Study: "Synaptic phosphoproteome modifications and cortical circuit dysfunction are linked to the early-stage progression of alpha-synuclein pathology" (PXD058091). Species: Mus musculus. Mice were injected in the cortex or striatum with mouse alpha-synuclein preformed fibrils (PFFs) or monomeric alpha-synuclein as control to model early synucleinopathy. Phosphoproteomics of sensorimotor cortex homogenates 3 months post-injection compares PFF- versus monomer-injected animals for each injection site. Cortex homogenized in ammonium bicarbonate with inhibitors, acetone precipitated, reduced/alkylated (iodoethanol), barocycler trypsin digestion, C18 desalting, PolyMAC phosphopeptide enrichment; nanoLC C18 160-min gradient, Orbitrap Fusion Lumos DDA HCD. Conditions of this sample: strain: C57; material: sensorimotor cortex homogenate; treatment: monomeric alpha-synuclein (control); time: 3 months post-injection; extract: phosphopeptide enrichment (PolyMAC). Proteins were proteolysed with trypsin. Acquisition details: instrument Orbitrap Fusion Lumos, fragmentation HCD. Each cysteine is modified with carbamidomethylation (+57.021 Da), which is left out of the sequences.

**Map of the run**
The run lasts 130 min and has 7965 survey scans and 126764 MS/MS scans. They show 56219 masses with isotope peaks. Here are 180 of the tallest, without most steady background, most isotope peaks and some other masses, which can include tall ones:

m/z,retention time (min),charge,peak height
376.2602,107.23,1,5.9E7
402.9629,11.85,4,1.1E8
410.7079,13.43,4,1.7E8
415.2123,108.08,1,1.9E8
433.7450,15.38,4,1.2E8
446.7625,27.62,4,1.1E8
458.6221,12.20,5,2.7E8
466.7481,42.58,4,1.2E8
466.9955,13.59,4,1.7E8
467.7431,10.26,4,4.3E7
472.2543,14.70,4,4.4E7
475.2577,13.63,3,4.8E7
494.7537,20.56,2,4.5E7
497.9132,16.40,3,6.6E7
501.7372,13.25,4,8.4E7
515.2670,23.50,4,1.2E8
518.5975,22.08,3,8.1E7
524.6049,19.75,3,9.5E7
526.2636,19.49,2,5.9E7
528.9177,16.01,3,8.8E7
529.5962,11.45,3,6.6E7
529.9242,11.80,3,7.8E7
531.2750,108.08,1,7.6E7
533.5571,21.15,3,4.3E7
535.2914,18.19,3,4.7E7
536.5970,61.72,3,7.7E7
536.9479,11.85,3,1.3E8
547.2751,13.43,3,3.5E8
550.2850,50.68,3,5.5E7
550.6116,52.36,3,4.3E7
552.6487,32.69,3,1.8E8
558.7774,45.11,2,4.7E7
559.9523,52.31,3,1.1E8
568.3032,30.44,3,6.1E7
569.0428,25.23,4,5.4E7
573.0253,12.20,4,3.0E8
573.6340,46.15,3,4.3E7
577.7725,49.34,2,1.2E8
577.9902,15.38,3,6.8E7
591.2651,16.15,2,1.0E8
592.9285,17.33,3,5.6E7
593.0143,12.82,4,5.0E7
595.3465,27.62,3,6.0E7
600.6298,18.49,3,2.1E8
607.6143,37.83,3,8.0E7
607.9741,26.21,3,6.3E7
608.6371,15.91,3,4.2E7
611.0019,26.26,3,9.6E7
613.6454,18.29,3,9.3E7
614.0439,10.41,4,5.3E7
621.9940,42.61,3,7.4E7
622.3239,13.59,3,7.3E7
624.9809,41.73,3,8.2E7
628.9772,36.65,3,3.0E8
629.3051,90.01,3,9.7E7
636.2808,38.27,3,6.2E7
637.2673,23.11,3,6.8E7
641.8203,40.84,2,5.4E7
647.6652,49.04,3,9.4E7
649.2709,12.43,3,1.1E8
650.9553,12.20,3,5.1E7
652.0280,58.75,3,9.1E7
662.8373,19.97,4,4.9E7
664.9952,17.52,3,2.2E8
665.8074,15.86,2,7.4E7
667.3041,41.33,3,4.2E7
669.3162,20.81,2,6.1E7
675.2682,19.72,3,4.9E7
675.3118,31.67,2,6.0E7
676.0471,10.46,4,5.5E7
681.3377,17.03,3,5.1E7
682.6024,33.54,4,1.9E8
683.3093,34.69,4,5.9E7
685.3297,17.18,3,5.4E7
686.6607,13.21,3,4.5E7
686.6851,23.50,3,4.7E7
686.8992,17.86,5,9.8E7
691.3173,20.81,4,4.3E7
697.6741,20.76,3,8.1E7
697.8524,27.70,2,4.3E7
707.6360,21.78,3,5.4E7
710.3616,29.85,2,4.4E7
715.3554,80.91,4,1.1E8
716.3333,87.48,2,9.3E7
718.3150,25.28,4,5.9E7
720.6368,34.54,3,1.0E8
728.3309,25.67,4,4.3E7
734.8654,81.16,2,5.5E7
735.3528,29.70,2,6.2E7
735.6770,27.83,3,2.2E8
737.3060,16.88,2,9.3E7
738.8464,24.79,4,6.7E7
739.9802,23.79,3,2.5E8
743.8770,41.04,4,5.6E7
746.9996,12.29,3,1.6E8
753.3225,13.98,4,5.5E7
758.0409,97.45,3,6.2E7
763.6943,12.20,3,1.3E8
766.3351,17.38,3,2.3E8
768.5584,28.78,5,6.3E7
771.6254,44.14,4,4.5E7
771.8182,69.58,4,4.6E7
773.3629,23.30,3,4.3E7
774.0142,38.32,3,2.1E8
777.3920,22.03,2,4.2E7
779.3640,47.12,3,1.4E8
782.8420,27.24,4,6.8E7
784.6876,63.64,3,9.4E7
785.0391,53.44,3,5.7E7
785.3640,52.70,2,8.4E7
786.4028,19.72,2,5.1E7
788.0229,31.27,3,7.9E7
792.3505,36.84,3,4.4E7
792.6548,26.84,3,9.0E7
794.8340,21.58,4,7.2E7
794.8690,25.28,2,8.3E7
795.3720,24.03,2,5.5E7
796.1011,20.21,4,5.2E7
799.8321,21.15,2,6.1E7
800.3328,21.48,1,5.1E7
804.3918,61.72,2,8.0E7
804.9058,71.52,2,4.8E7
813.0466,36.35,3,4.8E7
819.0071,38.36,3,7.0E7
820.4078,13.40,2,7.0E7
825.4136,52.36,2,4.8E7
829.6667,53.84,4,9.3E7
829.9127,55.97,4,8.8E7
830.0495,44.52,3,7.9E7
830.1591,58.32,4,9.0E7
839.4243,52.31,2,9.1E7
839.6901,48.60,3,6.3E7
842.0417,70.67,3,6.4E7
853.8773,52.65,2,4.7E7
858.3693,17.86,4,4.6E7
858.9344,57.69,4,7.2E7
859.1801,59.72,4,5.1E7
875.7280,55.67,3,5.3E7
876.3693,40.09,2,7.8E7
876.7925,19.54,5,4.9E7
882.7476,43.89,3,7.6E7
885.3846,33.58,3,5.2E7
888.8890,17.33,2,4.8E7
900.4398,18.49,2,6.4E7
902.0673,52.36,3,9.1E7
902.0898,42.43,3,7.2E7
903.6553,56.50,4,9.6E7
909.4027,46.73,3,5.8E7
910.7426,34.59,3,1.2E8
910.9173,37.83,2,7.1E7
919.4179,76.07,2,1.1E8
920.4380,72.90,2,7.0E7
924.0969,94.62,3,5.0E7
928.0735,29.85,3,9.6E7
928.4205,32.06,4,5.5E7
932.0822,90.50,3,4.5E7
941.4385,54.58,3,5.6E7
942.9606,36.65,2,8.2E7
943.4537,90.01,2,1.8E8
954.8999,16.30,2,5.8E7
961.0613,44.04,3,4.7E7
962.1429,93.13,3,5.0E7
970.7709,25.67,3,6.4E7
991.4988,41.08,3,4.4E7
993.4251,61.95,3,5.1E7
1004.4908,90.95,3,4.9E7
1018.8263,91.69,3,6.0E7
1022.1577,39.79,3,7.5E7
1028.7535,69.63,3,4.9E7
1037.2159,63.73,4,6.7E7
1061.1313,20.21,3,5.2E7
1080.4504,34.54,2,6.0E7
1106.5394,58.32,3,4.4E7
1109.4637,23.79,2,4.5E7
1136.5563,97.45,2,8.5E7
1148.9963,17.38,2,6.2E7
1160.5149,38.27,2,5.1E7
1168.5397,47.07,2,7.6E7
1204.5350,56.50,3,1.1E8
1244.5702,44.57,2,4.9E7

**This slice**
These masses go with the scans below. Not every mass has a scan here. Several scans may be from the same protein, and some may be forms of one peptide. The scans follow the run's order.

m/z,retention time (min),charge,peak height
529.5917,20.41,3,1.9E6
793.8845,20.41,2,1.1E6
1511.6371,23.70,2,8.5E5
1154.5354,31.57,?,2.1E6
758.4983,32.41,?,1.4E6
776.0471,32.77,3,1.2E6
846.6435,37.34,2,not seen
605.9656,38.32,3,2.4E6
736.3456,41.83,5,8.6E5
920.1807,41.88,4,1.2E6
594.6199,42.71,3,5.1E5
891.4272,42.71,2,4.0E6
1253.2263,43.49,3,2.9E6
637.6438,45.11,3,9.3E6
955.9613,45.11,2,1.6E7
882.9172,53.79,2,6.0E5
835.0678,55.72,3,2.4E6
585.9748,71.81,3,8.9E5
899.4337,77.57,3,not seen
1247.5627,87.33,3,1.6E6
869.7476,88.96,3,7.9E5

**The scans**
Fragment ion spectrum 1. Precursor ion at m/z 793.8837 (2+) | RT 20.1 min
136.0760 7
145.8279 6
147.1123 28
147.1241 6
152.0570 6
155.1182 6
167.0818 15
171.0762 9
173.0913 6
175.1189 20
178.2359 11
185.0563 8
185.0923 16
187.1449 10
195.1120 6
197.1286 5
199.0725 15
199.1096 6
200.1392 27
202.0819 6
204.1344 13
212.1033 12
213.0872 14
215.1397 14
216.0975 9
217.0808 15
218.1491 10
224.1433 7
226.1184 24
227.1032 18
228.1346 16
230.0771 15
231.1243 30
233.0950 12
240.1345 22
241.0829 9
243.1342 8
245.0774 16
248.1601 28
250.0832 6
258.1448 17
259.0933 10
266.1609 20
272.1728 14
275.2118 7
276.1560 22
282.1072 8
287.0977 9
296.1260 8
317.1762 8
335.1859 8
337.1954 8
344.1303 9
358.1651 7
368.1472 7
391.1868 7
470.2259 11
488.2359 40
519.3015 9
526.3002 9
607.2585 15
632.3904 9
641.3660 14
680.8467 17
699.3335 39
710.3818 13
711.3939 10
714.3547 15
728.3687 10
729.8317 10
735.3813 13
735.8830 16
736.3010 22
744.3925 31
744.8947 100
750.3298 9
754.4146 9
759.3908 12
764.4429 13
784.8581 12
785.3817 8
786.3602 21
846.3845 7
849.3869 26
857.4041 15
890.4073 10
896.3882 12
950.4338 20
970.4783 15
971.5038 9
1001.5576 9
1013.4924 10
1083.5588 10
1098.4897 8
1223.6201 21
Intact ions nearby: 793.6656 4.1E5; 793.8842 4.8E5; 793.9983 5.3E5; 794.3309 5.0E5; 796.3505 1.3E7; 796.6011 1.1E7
Labelled peaks: 147.1123 is y1, 276.1560 is y2, 391.1868 is y3, 488.2359 is y4, 699.3335 is y6, 786.3602 is y7, 857.4041 is y8, 970.4783 is y9, 1083.5588 is y10, 729.8317 is y13++, 266.1609 is b2, 258.1448 is y2-H2O, 470.2259 is y4-H2O, 1223.6201 is y12-H3PO4, 680.8467 is y13-H3PO4++, 335.1859 is b3-H3PO4, 519.3015 is b5-H3PO4, 632.3904 is b6-H3PO4, 1001.5576 is b10-H3PO4, 744.8947 is parent-H3PO4++, 785.3817 is parent-NH3++
Top hit: KHS[Phospho]AILASPNPDEK
P(correct): 99%
Competing matches: none close
Protein: Syntaxin-1A (Stx1a, O35526)

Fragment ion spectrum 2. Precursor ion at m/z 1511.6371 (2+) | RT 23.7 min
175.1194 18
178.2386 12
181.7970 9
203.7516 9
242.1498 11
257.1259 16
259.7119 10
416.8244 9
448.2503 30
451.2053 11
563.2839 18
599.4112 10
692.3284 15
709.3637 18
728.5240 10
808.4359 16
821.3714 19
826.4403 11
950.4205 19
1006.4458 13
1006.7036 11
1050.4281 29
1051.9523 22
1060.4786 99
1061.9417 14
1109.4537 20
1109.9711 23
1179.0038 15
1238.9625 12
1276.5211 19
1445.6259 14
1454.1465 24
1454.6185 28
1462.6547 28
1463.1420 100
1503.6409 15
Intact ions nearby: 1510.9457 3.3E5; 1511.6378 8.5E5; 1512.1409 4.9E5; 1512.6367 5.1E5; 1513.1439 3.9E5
Labelled peaks: 175.1194 is y1, 448.2503 is y4, 563.2839 is y5, 692.3284 is y6, 821.3714 is y7, 950.4205 is y8, 242.1498 is b2, 826.4403 is b8, 1276.5211 is y11-H3PO4, 709.3637 is b7-H2O, 808.4359 is b8-H2O, 1462.6547 is parent-H3PO4++, 257.1259 is QAG internal
Top hit: IQQQAGTVPHSQEEDS[Phospho]QEEEEDVSSR
P(correct): 85%
Competing matches: IQQQAGTVPHS[Phospho]QEEDSQEEEEDVSSR (5%)
Too few site-determining ions to place the modification firmly.
Protein: Transmembrane protein 51 (Tmem51, Q99LG1)

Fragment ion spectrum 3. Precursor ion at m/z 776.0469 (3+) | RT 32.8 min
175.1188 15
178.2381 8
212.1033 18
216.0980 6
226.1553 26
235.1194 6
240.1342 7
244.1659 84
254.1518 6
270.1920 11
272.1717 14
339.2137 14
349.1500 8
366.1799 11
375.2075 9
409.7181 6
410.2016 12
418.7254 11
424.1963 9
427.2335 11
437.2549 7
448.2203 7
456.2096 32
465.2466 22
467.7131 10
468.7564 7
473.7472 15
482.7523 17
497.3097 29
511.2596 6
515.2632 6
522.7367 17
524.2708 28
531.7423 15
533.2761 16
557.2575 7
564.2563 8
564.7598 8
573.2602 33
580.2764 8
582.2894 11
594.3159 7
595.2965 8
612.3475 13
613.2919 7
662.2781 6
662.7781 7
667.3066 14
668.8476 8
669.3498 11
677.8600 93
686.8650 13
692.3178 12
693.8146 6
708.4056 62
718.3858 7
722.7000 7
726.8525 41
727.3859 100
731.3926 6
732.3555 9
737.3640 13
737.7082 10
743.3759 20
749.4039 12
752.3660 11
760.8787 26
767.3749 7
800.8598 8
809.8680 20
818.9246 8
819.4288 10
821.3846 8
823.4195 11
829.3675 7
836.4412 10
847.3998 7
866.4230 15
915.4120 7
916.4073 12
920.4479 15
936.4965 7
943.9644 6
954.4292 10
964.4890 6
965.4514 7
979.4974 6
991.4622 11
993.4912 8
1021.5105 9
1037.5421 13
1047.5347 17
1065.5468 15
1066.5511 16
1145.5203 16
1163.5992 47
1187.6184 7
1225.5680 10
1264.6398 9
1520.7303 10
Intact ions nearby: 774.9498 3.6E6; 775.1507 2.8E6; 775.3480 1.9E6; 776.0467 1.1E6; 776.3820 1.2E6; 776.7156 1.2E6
Labelled peaks: 244.1659 is y2, 497.3097 is y5, 708.4056 is y7, 823.4195 is y8, 1066.5511 is y11, 1163.5992 is y12, 1264.6398 is y13, 270.1920 is b2, 424.1963 is b7++, 467.7131 is b8++, 531.7423 is b9++, 752.3660 is b14++, 809.8680 is b15++, 915.4120 is b17++, 226.1553 is y2-H2O, 594.3159 is y6-NH3, 339.2137 is b3-H3PO4, 612.3475 is b6-H3PO4, 692.3178 is b6-H2O, 749.4039 is b7-H3PO4, 829.3675 is b7-H2O, 375.2075 is b7-H3PO4++, 836.4412 is b8-H3PO4, 916.4073 is b8-H2O, 418.7254 is b8-H3PO4++, 964.4890 is b9-H3PO4, 482.7523 is b9-H3PO4++, 522.7367 is b9-H2O++, 1065.5468 is b10-H3PO4, 1145.5203 is b10-H2O, 533.2761 is b10-H3PO4++, 573.2602 is b10-H2O++, 693.8146 is b13-H2O++, 1520.7303 is b15-H3PO4, 760.8787 is b15-H3PO4++, 800.8598 is b15-H2O++, 866.4230 is b17-H3PO4++, 743.3759 is parent-H3PO4+++, 212.1033 is PN internal, 216.0980 is SQ internal, 254.1518 is PGV internal, 366.1799 is PNPG internal, 456.2096 is PGSVD internal, 465.2466 is PNPGV internal
Top hit: RLS[Phospho]SVSHSQTPGSVDPNPGVPK
P(correct): 60%
Competing matches: RLSS[Phospho]VSHSQTPGSVDPNPGVPK (25%); RLSSVS[Phospho]HSQTPGSVDPNPGVPK (10%)
Too few site-determining ions to place the modification firmly.
Protein: G-protein coupled receptor 165 (Gpr165, Q3V3A3)

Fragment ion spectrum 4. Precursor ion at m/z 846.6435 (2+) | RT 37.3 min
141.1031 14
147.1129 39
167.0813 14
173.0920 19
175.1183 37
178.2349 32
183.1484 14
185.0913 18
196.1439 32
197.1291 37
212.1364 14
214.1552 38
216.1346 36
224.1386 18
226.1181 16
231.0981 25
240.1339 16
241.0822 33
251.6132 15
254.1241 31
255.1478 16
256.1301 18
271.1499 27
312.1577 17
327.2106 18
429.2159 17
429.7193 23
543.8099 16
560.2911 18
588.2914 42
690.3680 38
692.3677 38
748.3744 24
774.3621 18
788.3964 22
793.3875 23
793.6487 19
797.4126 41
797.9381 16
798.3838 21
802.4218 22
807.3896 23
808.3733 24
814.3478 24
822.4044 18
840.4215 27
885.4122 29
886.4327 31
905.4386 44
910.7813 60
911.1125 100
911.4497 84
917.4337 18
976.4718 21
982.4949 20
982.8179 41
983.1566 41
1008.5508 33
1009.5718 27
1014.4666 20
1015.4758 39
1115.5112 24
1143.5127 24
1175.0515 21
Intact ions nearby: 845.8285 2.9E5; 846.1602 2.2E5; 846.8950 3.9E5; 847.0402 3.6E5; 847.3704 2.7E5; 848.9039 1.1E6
Labelled peaks: no assignments
Top hit: not identified

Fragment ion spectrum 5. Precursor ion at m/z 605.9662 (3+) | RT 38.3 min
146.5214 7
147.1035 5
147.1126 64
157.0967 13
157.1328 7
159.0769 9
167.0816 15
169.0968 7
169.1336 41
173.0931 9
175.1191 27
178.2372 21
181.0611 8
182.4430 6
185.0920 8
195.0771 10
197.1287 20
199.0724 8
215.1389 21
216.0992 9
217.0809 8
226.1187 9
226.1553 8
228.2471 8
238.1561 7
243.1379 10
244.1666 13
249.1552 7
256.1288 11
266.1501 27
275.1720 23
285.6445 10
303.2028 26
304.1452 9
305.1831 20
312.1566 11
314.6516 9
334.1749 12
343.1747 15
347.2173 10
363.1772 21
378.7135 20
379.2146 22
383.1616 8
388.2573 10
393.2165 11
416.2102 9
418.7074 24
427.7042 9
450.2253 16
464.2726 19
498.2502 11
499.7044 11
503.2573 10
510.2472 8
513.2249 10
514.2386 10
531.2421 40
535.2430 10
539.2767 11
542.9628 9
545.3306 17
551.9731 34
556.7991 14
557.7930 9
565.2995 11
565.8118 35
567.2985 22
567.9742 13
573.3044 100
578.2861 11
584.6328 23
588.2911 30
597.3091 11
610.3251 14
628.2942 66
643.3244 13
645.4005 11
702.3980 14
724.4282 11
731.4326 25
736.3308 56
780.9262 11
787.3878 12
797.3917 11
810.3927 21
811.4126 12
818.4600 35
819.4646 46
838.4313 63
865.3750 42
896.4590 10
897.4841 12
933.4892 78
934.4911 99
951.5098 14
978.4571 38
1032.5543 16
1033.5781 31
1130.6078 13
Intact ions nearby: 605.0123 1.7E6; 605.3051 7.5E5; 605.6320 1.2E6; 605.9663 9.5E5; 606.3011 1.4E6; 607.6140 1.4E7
Labelled peaks: 147.1126 is y1, 305.1831 is y3, 736.3308 is y7, 865.3750 is y8, 978.4571 is y9, 643.3244 is y12++, 416.2102 is b4, 531.2421 is b5, 628.2942 is b6, 314.6516 is b6++, 363.1772 is b7++, 838.4313 is b8, 951.5098 is b9, 513.2249 is b5-H2O, 934.4911 is b9-NH3, 159.0769 is a2
Top hit: DAKTDPPIIEGNMESAK
P(correct): 99%
Competing matches: none close
Protein: Contactin-1 (Cntn1, P12960)

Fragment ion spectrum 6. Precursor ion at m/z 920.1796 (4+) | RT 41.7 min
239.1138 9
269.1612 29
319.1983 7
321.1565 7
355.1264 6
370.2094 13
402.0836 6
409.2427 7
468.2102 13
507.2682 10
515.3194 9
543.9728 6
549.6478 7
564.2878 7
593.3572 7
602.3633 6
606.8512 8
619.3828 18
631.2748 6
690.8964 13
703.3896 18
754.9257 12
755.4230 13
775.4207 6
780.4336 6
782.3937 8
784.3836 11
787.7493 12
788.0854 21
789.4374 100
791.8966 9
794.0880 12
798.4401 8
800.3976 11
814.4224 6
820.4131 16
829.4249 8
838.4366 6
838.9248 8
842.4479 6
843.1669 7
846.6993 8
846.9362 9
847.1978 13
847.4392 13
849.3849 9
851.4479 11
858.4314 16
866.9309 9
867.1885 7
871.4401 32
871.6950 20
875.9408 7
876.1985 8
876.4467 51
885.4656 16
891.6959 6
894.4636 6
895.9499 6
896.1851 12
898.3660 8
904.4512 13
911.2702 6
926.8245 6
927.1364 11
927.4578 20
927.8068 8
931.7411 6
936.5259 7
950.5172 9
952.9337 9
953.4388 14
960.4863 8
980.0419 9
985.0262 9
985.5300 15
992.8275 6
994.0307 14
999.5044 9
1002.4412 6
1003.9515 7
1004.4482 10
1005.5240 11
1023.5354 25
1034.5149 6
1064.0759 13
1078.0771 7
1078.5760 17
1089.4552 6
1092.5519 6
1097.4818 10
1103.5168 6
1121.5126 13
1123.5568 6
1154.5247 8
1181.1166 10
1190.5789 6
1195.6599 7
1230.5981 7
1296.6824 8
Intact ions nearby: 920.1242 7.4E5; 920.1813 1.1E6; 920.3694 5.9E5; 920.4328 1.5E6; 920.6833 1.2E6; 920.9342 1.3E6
Labelled peaks: 269.1612 is y2, 507.2682 is y4, 703.3896 is y6, 1121.5126 is y10, 370.2094 is b4, 606.8512 is b12++, 690.8964 is b14++, 754.9257 is b15++, 999.5044 is b19++, 829.4249 is y8-H3PO4, 1023.5354 is y10-H3PO4, 239.1138 is b3-H2O, 1195.6599 is b12-NH3, 789.4374 is b16-H3PO4++, 950.5172 is b19-H3PO4++, 994.0307 is b20-H3PO4++, 1034.5149 is b20-NH3++, 1078.0771 is b22-H3PO4++, 755.4230 is b15++ iso1, 1078.5760 is b22-H3PO4++ iso1
Top hit: AQGIRPRPPPAAPAQS[Phospho]PPQSPAHS[Phospho]PPGS[Phospho]PVHTHI
P(correct): 85%
Competing matches: something unlisted (15%)
Protein: Copine-5 (Cpne5, Q8JZW4)

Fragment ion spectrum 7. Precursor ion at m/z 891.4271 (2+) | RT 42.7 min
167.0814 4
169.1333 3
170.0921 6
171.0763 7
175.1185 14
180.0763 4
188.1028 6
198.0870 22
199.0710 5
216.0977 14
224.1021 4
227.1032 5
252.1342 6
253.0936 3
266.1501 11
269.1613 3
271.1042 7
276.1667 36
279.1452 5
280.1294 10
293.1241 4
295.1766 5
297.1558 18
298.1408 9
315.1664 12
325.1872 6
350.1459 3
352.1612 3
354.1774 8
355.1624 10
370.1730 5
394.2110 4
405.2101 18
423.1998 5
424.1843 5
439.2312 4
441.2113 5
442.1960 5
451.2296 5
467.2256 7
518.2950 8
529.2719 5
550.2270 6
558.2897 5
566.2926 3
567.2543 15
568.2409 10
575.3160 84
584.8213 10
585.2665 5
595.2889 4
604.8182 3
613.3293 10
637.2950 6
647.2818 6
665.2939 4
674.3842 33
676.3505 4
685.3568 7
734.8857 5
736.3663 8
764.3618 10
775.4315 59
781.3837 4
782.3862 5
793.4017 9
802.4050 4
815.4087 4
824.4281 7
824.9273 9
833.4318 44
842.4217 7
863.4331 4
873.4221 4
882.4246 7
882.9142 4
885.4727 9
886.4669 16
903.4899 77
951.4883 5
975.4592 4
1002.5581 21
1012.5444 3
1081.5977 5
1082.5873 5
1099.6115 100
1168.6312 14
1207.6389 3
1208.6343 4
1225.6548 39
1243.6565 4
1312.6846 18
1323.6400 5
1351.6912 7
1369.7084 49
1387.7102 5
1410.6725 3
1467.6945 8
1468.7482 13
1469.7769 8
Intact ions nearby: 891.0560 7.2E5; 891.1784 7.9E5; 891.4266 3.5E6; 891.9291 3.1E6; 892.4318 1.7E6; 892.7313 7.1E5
Labelled peaks: 175.1185 is y1, 276.1667 is y2, 405.2101 is y3, 518.2950 is y4, 575.3160 is y5, 674.3842 is y6, 775.4315 is y7, 903.4899 is y8, 1002.5581 is y9, 1099.6115 is y10, 1323.6400 is y12, 1410.6725 is y13, 1467.6945 is y14, 216.0977 is b2, 315.1664 is b3, 558.2897 is y5-NH3, 885.4727 is y8-H2O, 886.4669 is y8-NH3, 1081.5977 is y10-H2O, 1082.5873 is y10-NH3, 1168.6312 is y11-H3PO4, 584.8213 is y11-H3PO4++, 1225.6548 is y12-H3PO4, 613.3293 is y12-H3PO4++, 1312.6846 is y13-H3PO4, 1369.7084 is y14-H3PO4, 685.3568 is y14-H3PO4++, 734.8857 is y15-H3PO4++, 198.0870 is b2-H2O, 199.0710 is b2-NH3, 297.1558 is b3-H2O, 298.1408 is b3-NH3, 354.1774 is b4-H2O, 355.1624 is b4-NH3, 441.2113 is b5-H2O, 442.1960 is b5-NH3, 585.2665 is b7-H3PO4, 781.3837 is b9-H3PO4, 188.1028 is a2, 882.4246 is parent-H2O++, 882.9142 is parent-NH3++, 325.1872 is PVQ internal
Top hit: QSVGSGS[Phospho]PVQTVGLETR
P(correct): 99%
Competing matches: none close
Protein: Adenomatous polyposis coli protein (Apc, Q61315)

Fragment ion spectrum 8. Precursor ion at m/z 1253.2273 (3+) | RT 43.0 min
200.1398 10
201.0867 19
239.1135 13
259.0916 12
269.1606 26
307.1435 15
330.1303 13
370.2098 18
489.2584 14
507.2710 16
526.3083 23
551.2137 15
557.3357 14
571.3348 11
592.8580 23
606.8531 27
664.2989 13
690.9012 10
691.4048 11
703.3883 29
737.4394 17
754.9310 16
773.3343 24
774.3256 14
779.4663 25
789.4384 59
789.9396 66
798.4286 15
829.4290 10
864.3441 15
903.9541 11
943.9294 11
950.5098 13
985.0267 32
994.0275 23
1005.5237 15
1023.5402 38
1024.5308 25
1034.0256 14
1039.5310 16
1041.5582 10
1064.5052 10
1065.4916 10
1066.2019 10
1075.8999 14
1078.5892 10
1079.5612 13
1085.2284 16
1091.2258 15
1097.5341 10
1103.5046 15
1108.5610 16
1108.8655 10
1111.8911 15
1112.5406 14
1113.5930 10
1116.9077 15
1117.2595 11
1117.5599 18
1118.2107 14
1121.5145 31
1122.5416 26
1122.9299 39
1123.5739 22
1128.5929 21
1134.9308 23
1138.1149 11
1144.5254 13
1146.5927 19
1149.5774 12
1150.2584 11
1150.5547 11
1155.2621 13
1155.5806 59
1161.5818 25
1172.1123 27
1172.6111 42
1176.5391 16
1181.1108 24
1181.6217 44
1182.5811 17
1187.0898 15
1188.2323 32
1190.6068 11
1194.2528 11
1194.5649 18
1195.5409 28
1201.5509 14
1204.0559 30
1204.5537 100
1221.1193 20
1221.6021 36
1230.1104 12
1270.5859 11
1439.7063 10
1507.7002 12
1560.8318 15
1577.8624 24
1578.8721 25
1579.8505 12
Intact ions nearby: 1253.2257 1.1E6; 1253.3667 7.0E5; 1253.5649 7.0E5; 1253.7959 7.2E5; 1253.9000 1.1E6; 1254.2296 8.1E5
Relative to scan 6, this peptide measures about 79.97 Da heavier. The peaks in common include scan 6's b4, b12++, b14++, b15++, y2, y4, y6 and y10.
Labelled peaks: 269.1606 is y2, 507.2710 is y4, 703.3883 is y6, 1121.5145 is y10, 370.2098 is b4, 526.3083 is b5, 779.4663 is b7, 571.3348 is b11++, 606.8531 is b12++, 690.9012 is b14++, 754.9310 is b15++, 489.2584 is y4-H2O, 829.4290 is y8-H3PO4, 1023.5402 is y10-H3PO4, 1103.5046 is y10-H2O, 664.2989 is y12-H3PO4++, 1116.9077 is y19-NH3++, 239.1135 is b3-H2O, 1577.8624 is b16-H3PO4, 789.4384 is b16-H3PO4++, 950.5098 is b19-H3PO4++, 1034.0256 is b20-H3PO4++, 1122.5416 is b21-H2O++, 691.4048 is b14++ iso1, 789.9396 is b16-H3PO4++ iso1, 1578.8721 is b16-H3PO4 iso1
Top hit: AQGIRPRPPPAAPAQS[Phospho]PPQS[Phospho]PAHS[Phospho]PPGS[Phospho]PVHTHI
P(correct): 90%
Competing matches: none close
Protein: Copine-5 (Cpne5, Q8JZW4)

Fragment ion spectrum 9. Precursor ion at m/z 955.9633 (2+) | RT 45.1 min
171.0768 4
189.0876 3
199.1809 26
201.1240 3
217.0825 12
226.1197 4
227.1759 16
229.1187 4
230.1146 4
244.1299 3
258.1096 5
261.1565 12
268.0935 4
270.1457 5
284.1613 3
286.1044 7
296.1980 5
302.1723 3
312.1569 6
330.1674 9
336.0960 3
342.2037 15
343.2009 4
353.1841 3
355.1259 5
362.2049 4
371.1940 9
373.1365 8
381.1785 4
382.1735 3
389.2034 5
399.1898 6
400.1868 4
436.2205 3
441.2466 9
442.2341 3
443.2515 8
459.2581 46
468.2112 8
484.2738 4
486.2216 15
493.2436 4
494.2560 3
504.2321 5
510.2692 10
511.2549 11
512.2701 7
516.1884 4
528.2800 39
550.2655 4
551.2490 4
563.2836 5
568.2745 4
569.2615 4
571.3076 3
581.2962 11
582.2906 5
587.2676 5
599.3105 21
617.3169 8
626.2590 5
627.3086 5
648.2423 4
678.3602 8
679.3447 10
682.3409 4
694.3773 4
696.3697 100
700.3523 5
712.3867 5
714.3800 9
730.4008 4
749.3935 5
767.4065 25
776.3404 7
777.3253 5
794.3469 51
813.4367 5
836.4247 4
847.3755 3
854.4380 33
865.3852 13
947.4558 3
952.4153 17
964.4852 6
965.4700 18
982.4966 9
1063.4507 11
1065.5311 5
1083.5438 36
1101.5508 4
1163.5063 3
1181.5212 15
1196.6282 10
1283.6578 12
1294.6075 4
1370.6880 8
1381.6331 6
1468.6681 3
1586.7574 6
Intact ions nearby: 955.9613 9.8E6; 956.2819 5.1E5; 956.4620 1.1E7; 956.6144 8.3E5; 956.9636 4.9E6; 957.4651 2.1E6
Labelled peaks: 261.1565 is y2, 362.2049 is y3, 459.2581 is y4, 626.2590 is y5, 794.3469 is y7, 865.3852 is y8, 952.4153 is y9, 1181.5212 is y11, 1294.6075 is y12, 1381.6331 is y13, 1468.6681 is y14, 227.1759 is b2, 342.2037 is b3, 443.2515 is b4, 617.3169 is b6, 730.4008 is b7, 244.1299 is y2-NH3, 441.2466 is y4-H2O, 442.2341 is y4-NH3, 528.2800 is y5-H3PO4, 696.3697 is y7-H3PO4, 776.3404 is y7-H2O, 777.3253 is y7-NH3, 767.4065 is y8-H3PO4, 847.3755 is y8-H2O, 854.4380 is y9-H3PO4, 982.4966 is y10-H3PO4, 1063.4507 is y10-NH3, 1083.5438 is y11-H3PO4, 1163.5063 is y11-H2O, 1283.6578 is y13-H3PO4, 1370.6880 is y14-H3PO4, 1586.7574 is y16-H3PO4, 512.2701 is b5-H2O, 599.3105 is b6-H2O, 712.3867 is b7-H2O, 813.4367 is b8-H2O, 1196.6282 is b12-H2O, 199.1809 is a2, 947.4558 is parent-NH3++, 171.0768 is TS-H2O internal, 189.0876 is TS internal, 201.1240 is SL internal, 217.0825 is DT internal, 229.1187 is LD internal, 230.1146 is TQ internal, 284.1613 is SLT-H2O internal, 302.1723 is SLT internal, 312.1569 is LDT-H2O internal, 330.1674 is LDT internal, 336.0960 is PAS[Phospho] internal, 343.2009 is LTQ internal, 389.2034 is TSSL internal, 648.2423 is PAS[Phospho]PTN internal
Top hit: ILDTSSLTQSAPAS[Phospho]PTNK
P(correct): 99%
Competing matches: none close
Protein: Regulatory-associated protein of mTOR (Rptor, Q8K4Q0)

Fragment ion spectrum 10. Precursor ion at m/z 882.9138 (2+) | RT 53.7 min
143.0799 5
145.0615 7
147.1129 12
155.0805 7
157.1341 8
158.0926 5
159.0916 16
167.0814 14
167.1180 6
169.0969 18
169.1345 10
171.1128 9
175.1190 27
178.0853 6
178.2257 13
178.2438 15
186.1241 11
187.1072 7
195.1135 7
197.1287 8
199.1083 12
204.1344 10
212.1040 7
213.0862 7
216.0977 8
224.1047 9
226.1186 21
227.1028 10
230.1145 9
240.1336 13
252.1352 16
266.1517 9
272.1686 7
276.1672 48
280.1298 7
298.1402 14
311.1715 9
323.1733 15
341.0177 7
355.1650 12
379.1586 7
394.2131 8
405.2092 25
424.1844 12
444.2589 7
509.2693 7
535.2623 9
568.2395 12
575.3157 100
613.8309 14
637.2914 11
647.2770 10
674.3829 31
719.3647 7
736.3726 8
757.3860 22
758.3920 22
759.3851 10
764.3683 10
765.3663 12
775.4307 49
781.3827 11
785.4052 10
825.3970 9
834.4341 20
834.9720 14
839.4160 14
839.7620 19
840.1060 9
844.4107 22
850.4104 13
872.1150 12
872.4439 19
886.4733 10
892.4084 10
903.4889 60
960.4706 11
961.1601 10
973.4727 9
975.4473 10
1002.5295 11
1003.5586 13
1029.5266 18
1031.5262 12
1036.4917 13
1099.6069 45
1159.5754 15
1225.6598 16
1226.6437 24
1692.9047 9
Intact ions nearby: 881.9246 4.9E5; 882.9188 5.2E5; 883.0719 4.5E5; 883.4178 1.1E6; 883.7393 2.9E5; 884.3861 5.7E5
Against scan 7, this peptide measures about 17.03 Da lighter. Recurring here: that scan's y1, y2, y3, y5, y6, y7, y8 and y10. Moved by the same mass: that scan's b3 to 298.1402.
Labelled peaks: 175.1190 is y1, 276.1672 is y2, 405.2092 is y3, 575.3157 is y5, 674.3829 is y6, 775.4307 is y7, 903.4889 is y8, 1099.6069 is y10, 298.1402 is b3, 355.1650 is b4, 158.0926 is y1-NH3, 1225.6598 is y12-H3PO4, 280.1298 is b3-H2O, 424.1844 is b5-H2O, 568.2395 is b7-H3PO4, 892.4084 is b10-H3PO4
Top hit: [Gln->pyro-Glu]-QSVGSGS[Phospho]PVQTVGLETR
P(correct): 95%
Competing matches: none close
Protein: Adenomatous polyposis coli protein (Apc, Q61315)

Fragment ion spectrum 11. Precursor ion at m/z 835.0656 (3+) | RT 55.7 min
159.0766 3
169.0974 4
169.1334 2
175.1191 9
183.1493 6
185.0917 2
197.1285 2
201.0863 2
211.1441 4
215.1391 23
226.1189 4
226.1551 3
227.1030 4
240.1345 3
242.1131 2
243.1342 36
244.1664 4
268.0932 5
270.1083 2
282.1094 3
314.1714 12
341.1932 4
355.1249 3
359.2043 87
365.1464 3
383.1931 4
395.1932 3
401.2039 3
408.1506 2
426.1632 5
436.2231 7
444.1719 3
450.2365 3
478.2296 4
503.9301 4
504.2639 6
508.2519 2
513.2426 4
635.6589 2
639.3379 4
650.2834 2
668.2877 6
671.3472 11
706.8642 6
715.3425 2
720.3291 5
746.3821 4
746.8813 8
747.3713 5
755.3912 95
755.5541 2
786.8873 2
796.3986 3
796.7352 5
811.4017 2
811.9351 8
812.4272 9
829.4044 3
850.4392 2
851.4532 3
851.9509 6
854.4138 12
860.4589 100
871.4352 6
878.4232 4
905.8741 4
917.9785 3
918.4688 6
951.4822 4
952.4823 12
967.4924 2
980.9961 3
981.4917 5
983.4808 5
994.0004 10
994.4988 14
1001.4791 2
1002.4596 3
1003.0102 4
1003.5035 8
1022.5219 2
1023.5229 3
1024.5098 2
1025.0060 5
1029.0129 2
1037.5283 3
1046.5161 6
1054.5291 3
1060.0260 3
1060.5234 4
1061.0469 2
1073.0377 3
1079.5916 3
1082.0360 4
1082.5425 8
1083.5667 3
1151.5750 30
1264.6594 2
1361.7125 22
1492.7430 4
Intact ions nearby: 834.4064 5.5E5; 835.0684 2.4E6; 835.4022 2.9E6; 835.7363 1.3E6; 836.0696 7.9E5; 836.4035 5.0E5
Labelled peaks: 175.1191 is y1, 359.2043 is y3, 871.4352 is y8, 436.2231 is y8++, 671.3472 is y14++, 706.8642 is y15++, 755.3912 is y16++, 811.9351 is y17++, 860.4589 is y18++, 917.9785 is y19++, 1001.4791 is y20++, 243.1342 is b2, 314.1714 is b3, 401.2039 is b4, 341.1932 is y3-H2O, 854.4138 is y8-NH3, 967.4924 is y9-NH3, 1492.7430 is y16-NH3, 746.3821 is y16-H2O++, 746.8813 is y16-NH3++, 851.4532 is y18-H2O++, 851.9509 is y18-NH3++, 952.4823 is y20-H3PO4++, 1003.0102 is y21-H3PO4++, 1046.5161 is y22-H3PO4++, 1082.0360 is y23-H3PO4++, 383.1931 is b4-H2O, 215.1391 is a2, 159.0766 is AS internal, 169.0974 is PA internal, 183.1493 is PL-CO internal, 185.0917 is PS internal, 201.0863 is EA internal, 211.1441 is PL internal, 226.1189 is PAG internal, 242.1131 is PGS internal, 513.2426 is PGSRD internal, 1003.5035 is y21-H3PO4++ iso1, 1082.5425 is y23-H3PO4++ iso1
Top hit: LEASTS[Phospho]DPLPAGGGSVLPGSRDPSR
P(correct): 98%
Competing matches: none close
Protein: PH and SEC7 domain-containing protein 1 (Psd, Q5DTT2)

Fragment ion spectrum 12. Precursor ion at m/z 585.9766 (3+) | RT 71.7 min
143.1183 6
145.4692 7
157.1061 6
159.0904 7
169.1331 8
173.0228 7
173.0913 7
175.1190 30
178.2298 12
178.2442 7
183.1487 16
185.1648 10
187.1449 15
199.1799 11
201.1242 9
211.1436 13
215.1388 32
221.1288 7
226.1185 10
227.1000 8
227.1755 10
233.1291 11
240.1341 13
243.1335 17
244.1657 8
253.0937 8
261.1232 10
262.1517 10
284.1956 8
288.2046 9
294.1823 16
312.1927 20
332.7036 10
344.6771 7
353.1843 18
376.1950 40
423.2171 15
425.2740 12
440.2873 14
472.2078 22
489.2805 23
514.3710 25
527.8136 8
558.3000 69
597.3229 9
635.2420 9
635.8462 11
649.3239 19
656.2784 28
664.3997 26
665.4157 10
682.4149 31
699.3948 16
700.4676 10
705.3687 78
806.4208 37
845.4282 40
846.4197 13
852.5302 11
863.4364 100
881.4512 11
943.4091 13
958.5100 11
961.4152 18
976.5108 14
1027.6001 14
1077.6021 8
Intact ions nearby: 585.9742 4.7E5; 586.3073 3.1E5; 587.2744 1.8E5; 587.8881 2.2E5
Labelled peaks: 175.1190 is y1, 262.1517 is y2, 376.1950 is y3, 489.2805 is y4, 656.2784 is y5, 961.4152 is y8, 243.1335 is b2, 682.4149 is b6, 558.3000 is y5-H3PO4, 705.3687 is y6-H3PO4, 353.1843 is y6-H3PO4++, 806.4208 is y7-H3PO4, 863.4364 is y8-H3PO4, 943.4091 is y8-H2O, 472.2078 is y8-H2O++, 664.3997 is b6-H2O, 332.7036 is b6-H2O++, 215.1388 is a2, 183.1487 is PL-CO internal, 211.1436 is PL internal, 294.1823 is PLT-H2O internal, 312.1927 is PLT internal, 425.2740 is PLTI internal, 440.2873 is KPLT internal
Top hit: LEKPLTIGTFS[Phospho]LNSR
P(correct): 99%
Competing matches: none close
Protein: Copine-5 (Cpne5, Q8JZW4)

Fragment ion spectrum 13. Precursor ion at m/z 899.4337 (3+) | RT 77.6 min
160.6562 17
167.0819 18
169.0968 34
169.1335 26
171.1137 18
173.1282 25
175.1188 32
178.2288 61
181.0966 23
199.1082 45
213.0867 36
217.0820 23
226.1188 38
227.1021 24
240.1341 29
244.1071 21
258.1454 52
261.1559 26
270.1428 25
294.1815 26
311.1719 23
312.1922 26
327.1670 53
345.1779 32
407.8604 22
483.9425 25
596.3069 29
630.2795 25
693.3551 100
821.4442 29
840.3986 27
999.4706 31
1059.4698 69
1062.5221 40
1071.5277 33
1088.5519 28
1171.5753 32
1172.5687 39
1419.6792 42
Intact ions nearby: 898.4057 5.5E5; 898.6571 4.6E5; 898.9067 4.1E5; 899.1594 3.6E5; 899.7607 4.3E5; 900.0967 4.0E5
Labelled peaks: 261.1559 is y2, 596.3069 is y5, 693.3551 is y6, 821.4442 is y7, 1419.6792 is y12, 999.4706 is y16++, 258.1454 is b3, 345.1779 is b4, 1062.5221 is y9-NH3, 240.1341 is b3-H2O, 327.1670 is b4-H2O
Top hit: SGISLGSPFHLT[Phospho]PDQEEKPFTSNK
P(correct): 45%
Competing matches: SGISLGS[Phospho]PFHLTPDQEEKPFTSNK (45%)
Too few site-determining ions to place the modification firmly.
Protein: Adenomatous polyposis coli protein (Apc, Q61315)

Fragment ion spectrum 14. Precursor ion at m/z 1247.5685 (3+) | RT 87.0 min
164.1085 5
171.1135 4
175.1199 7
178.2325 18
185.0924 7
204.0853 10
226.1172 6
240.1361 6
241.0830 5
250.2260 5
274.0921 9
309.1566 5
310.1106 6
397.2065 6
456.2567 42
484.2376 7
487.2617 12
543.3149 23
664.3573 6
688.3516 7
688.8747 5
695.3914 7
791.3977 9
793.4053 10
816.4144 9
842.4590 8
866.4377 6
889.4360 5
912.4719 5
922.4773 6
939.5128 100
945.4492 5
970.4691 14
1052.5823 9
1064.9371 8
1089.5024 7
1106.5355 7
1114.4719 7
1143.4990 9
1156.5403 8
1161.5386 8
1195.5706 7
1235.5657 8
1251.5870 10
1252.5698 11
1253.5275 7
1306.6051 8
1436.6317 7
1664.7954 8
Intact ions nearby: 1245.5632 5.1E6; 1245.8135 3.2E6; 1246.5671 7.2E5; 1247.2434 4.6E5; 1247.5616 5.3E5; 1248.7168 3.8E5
Labelled peaks: 175.1199 is y1, 456.2567 is y4, 688.3516 is y6, 816.4144 is y7, 970.4691 is y9, 889.4360 is b9, 1251.5870 is y12-H3PO4
Top hit: SIASSVQSEPCSGMVSGIISPSDLPDS[Phospho]PGQTMPPSR at M+2
P(correct): 30%
Competing matches: SIASSVQSEPCSGMVSGIIS[Phospho]PSDLPDSPGQTMPPSR at M+2 (15%); something unlisted (55%)
Too few site-determining ions to place the modification firmly.
Protein: Adenomatous polyposis coli protein (Apc, Q61315), if the peptide is right

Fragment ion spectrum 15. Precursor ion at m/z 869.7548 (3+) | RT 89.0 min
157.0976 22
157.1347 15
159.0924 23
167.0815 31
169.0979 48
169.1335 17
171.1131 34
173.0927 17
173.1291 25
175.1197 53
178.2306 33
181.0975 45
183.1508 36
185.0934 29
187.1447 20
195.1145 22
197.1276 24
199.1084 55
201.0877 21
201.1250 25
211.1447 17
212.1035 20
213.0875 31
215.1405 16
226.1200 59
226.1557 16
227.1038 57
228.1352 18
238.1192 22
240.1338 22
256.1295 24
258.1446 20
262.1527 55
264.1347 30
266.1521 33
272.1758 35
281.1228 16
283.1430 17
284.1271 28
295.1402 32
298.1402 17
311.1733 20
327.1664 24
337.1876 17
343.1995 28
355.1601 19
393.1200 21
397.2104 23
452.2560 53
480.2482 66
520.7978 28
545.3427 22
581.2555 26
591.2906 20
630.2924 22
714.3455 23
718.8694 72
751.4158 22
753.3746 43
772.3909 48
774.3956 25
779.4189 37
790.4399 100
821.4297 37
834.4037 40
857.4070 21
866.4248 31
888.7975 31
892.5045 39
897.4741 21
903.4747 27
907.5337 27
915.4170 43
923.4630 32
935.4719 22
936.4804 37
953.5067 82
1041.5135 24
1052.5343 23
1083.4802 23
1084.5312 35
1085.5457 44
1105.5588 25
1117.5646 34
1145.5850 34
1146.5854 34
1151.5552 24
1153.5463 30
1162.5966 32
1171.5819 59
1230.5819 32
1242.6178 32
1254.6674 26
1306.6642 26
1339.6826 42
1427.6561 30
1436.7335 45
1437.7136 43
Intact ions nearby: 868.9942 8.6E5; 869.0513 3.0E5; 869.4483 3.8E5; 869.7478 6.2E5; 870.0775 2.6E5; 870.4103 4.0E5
Labelled peaks: 175.1197 is y1, 545.3427 is y5, 790.4399 is y8, 953.5067 is y9, 1084.5312 is y10, 1171.5819 is y11, 1242.6178 is y12, 1339.6826 is y13, 1436.7335 is y14, 718.8694 is y14++, 779.4189 is b7, 936.4804 is y9-NH3, 1153.5463 is y11-H2O, 753.3746 is y15-H3PO4++, 1105.5588 is y22-H3PO4++, 272.1758 is a2, 751.4158 is a7, 238.1192 is PAS-H2O internal, 240.1338 is GSL-H2O internal, 256.1295 is PAS internal, 258.1446 is GSL internal, 266.1521 is PPA internal, 284.1271 is PEG internal, 393.1200 is PQS[Phospho] internal, 397.2104 is LPEG internal, 480.2482 is PEGPV internal, 159.0924 is W immonium
Top hit: WLPEGPVPQS[Phospho]PPASMYGSTGSLIR
P(correct): 99%
Competing matches: none close
Protein: PH and SEC7 domain-containing protein 1 (Psd, Q5DTT2)

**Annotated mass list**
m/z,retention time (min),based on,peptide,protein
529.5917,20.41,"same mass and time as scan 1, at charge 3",KHS[Phospho]AILASPNPDEK,Stx1a
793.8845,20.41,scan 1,KHS[Phospho]AILASPNPDEK,Stx1a
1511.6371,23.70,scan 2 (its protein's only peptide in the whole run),IQQQAGTVPHSQEEDS[Phospho]QEEEEDVSSR (site uncertain),Tmem51 (rests on one peptide)
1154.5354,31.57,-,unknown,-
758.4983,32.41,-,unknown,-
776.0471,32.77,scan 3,RLS[Phospho]SVSHSQTPGSVDPNPGVPK (site uncertain),Gpr165
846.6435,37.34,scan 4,unknown,-
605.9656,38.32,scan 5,DAKTDPPIIEGNMESAK,Cntn1
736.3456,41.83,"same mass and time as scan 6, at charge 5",AQGIRPRPPPAAPAQS[Phospho]PPQSPAHS[Phospho]PPGS[Phospho]PVHTHI,Cpne5
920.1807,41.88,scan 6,AQGIRPRPPPAAPAQS[Phospho]PPQSPAHS[Phospho]PPGS[Phospho]PVHTHI,Cpne5
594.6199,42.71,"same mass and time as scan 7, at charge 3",QSVGSGS[Phospho]PVQTVGLETR,Apc
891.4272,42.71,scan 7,QSVGSGS[Phospho]PVQTVGLETR,Apc
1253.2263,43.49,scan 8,AQGIRPRPPPAAPAQS[Phospho]PPQS[Phospho]PAHS[Phospho]PPGS[Phospho]PVHTHI,Cpne5
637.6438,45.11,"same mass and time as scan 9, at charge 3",ILDTSSLTQSAPAS[Phospho]PTNK,Rptor
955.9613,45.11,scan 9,ILDTSSLTQSAPAS[Phospho]PTNK,Rptor
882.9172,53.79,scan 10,[Gln->pyro-Glu]-QSVGSGS[Phospho]PVQTVGLETR,Apc
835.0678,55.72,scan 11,LEASTS[Phospho]DPLPAGGGSVLPGSRDPSR,Psd
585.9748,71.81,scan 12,LEKPLTIGTFS[Phospho]LNSR,Cpne5
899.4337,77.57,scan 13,SGISLGSPFHLT[Phospho]PDQEEKPFTSNK (site uncertain),Apc
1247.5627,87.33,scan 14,SIASSVQSEPCSGMVSGIISPSDLPDS[Phospho]PGQTMPPSR at M+2 (only a guess),"Apc, if the peptide is right"
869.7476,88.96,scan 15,WLPEGPVPQS[Phospho]PPASMYGSTGSLIR,Psd

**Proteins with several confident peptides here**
- Scans 6, 8 and 12: 2 peptides of Copine-5 (Cpne5, Q8JZW4). These scans cover residues 130-144 and 560-593 of its 593 residues.
- Scans 7, 10 and 13: 2 peptides of Adenomatous polyposis coli protein (Apc, Q61315). These scans cover residues 2140-2163 and 2707-2723 of its 2845 residues. Scan 14 may belong here too.
- Scans 11 and 15: 2 peptides of PH and SEC7 domain-containing protein 1 (Psd, Q5DTT2). These scans cover residues 25-48 and 151-175 of its 1024 residues.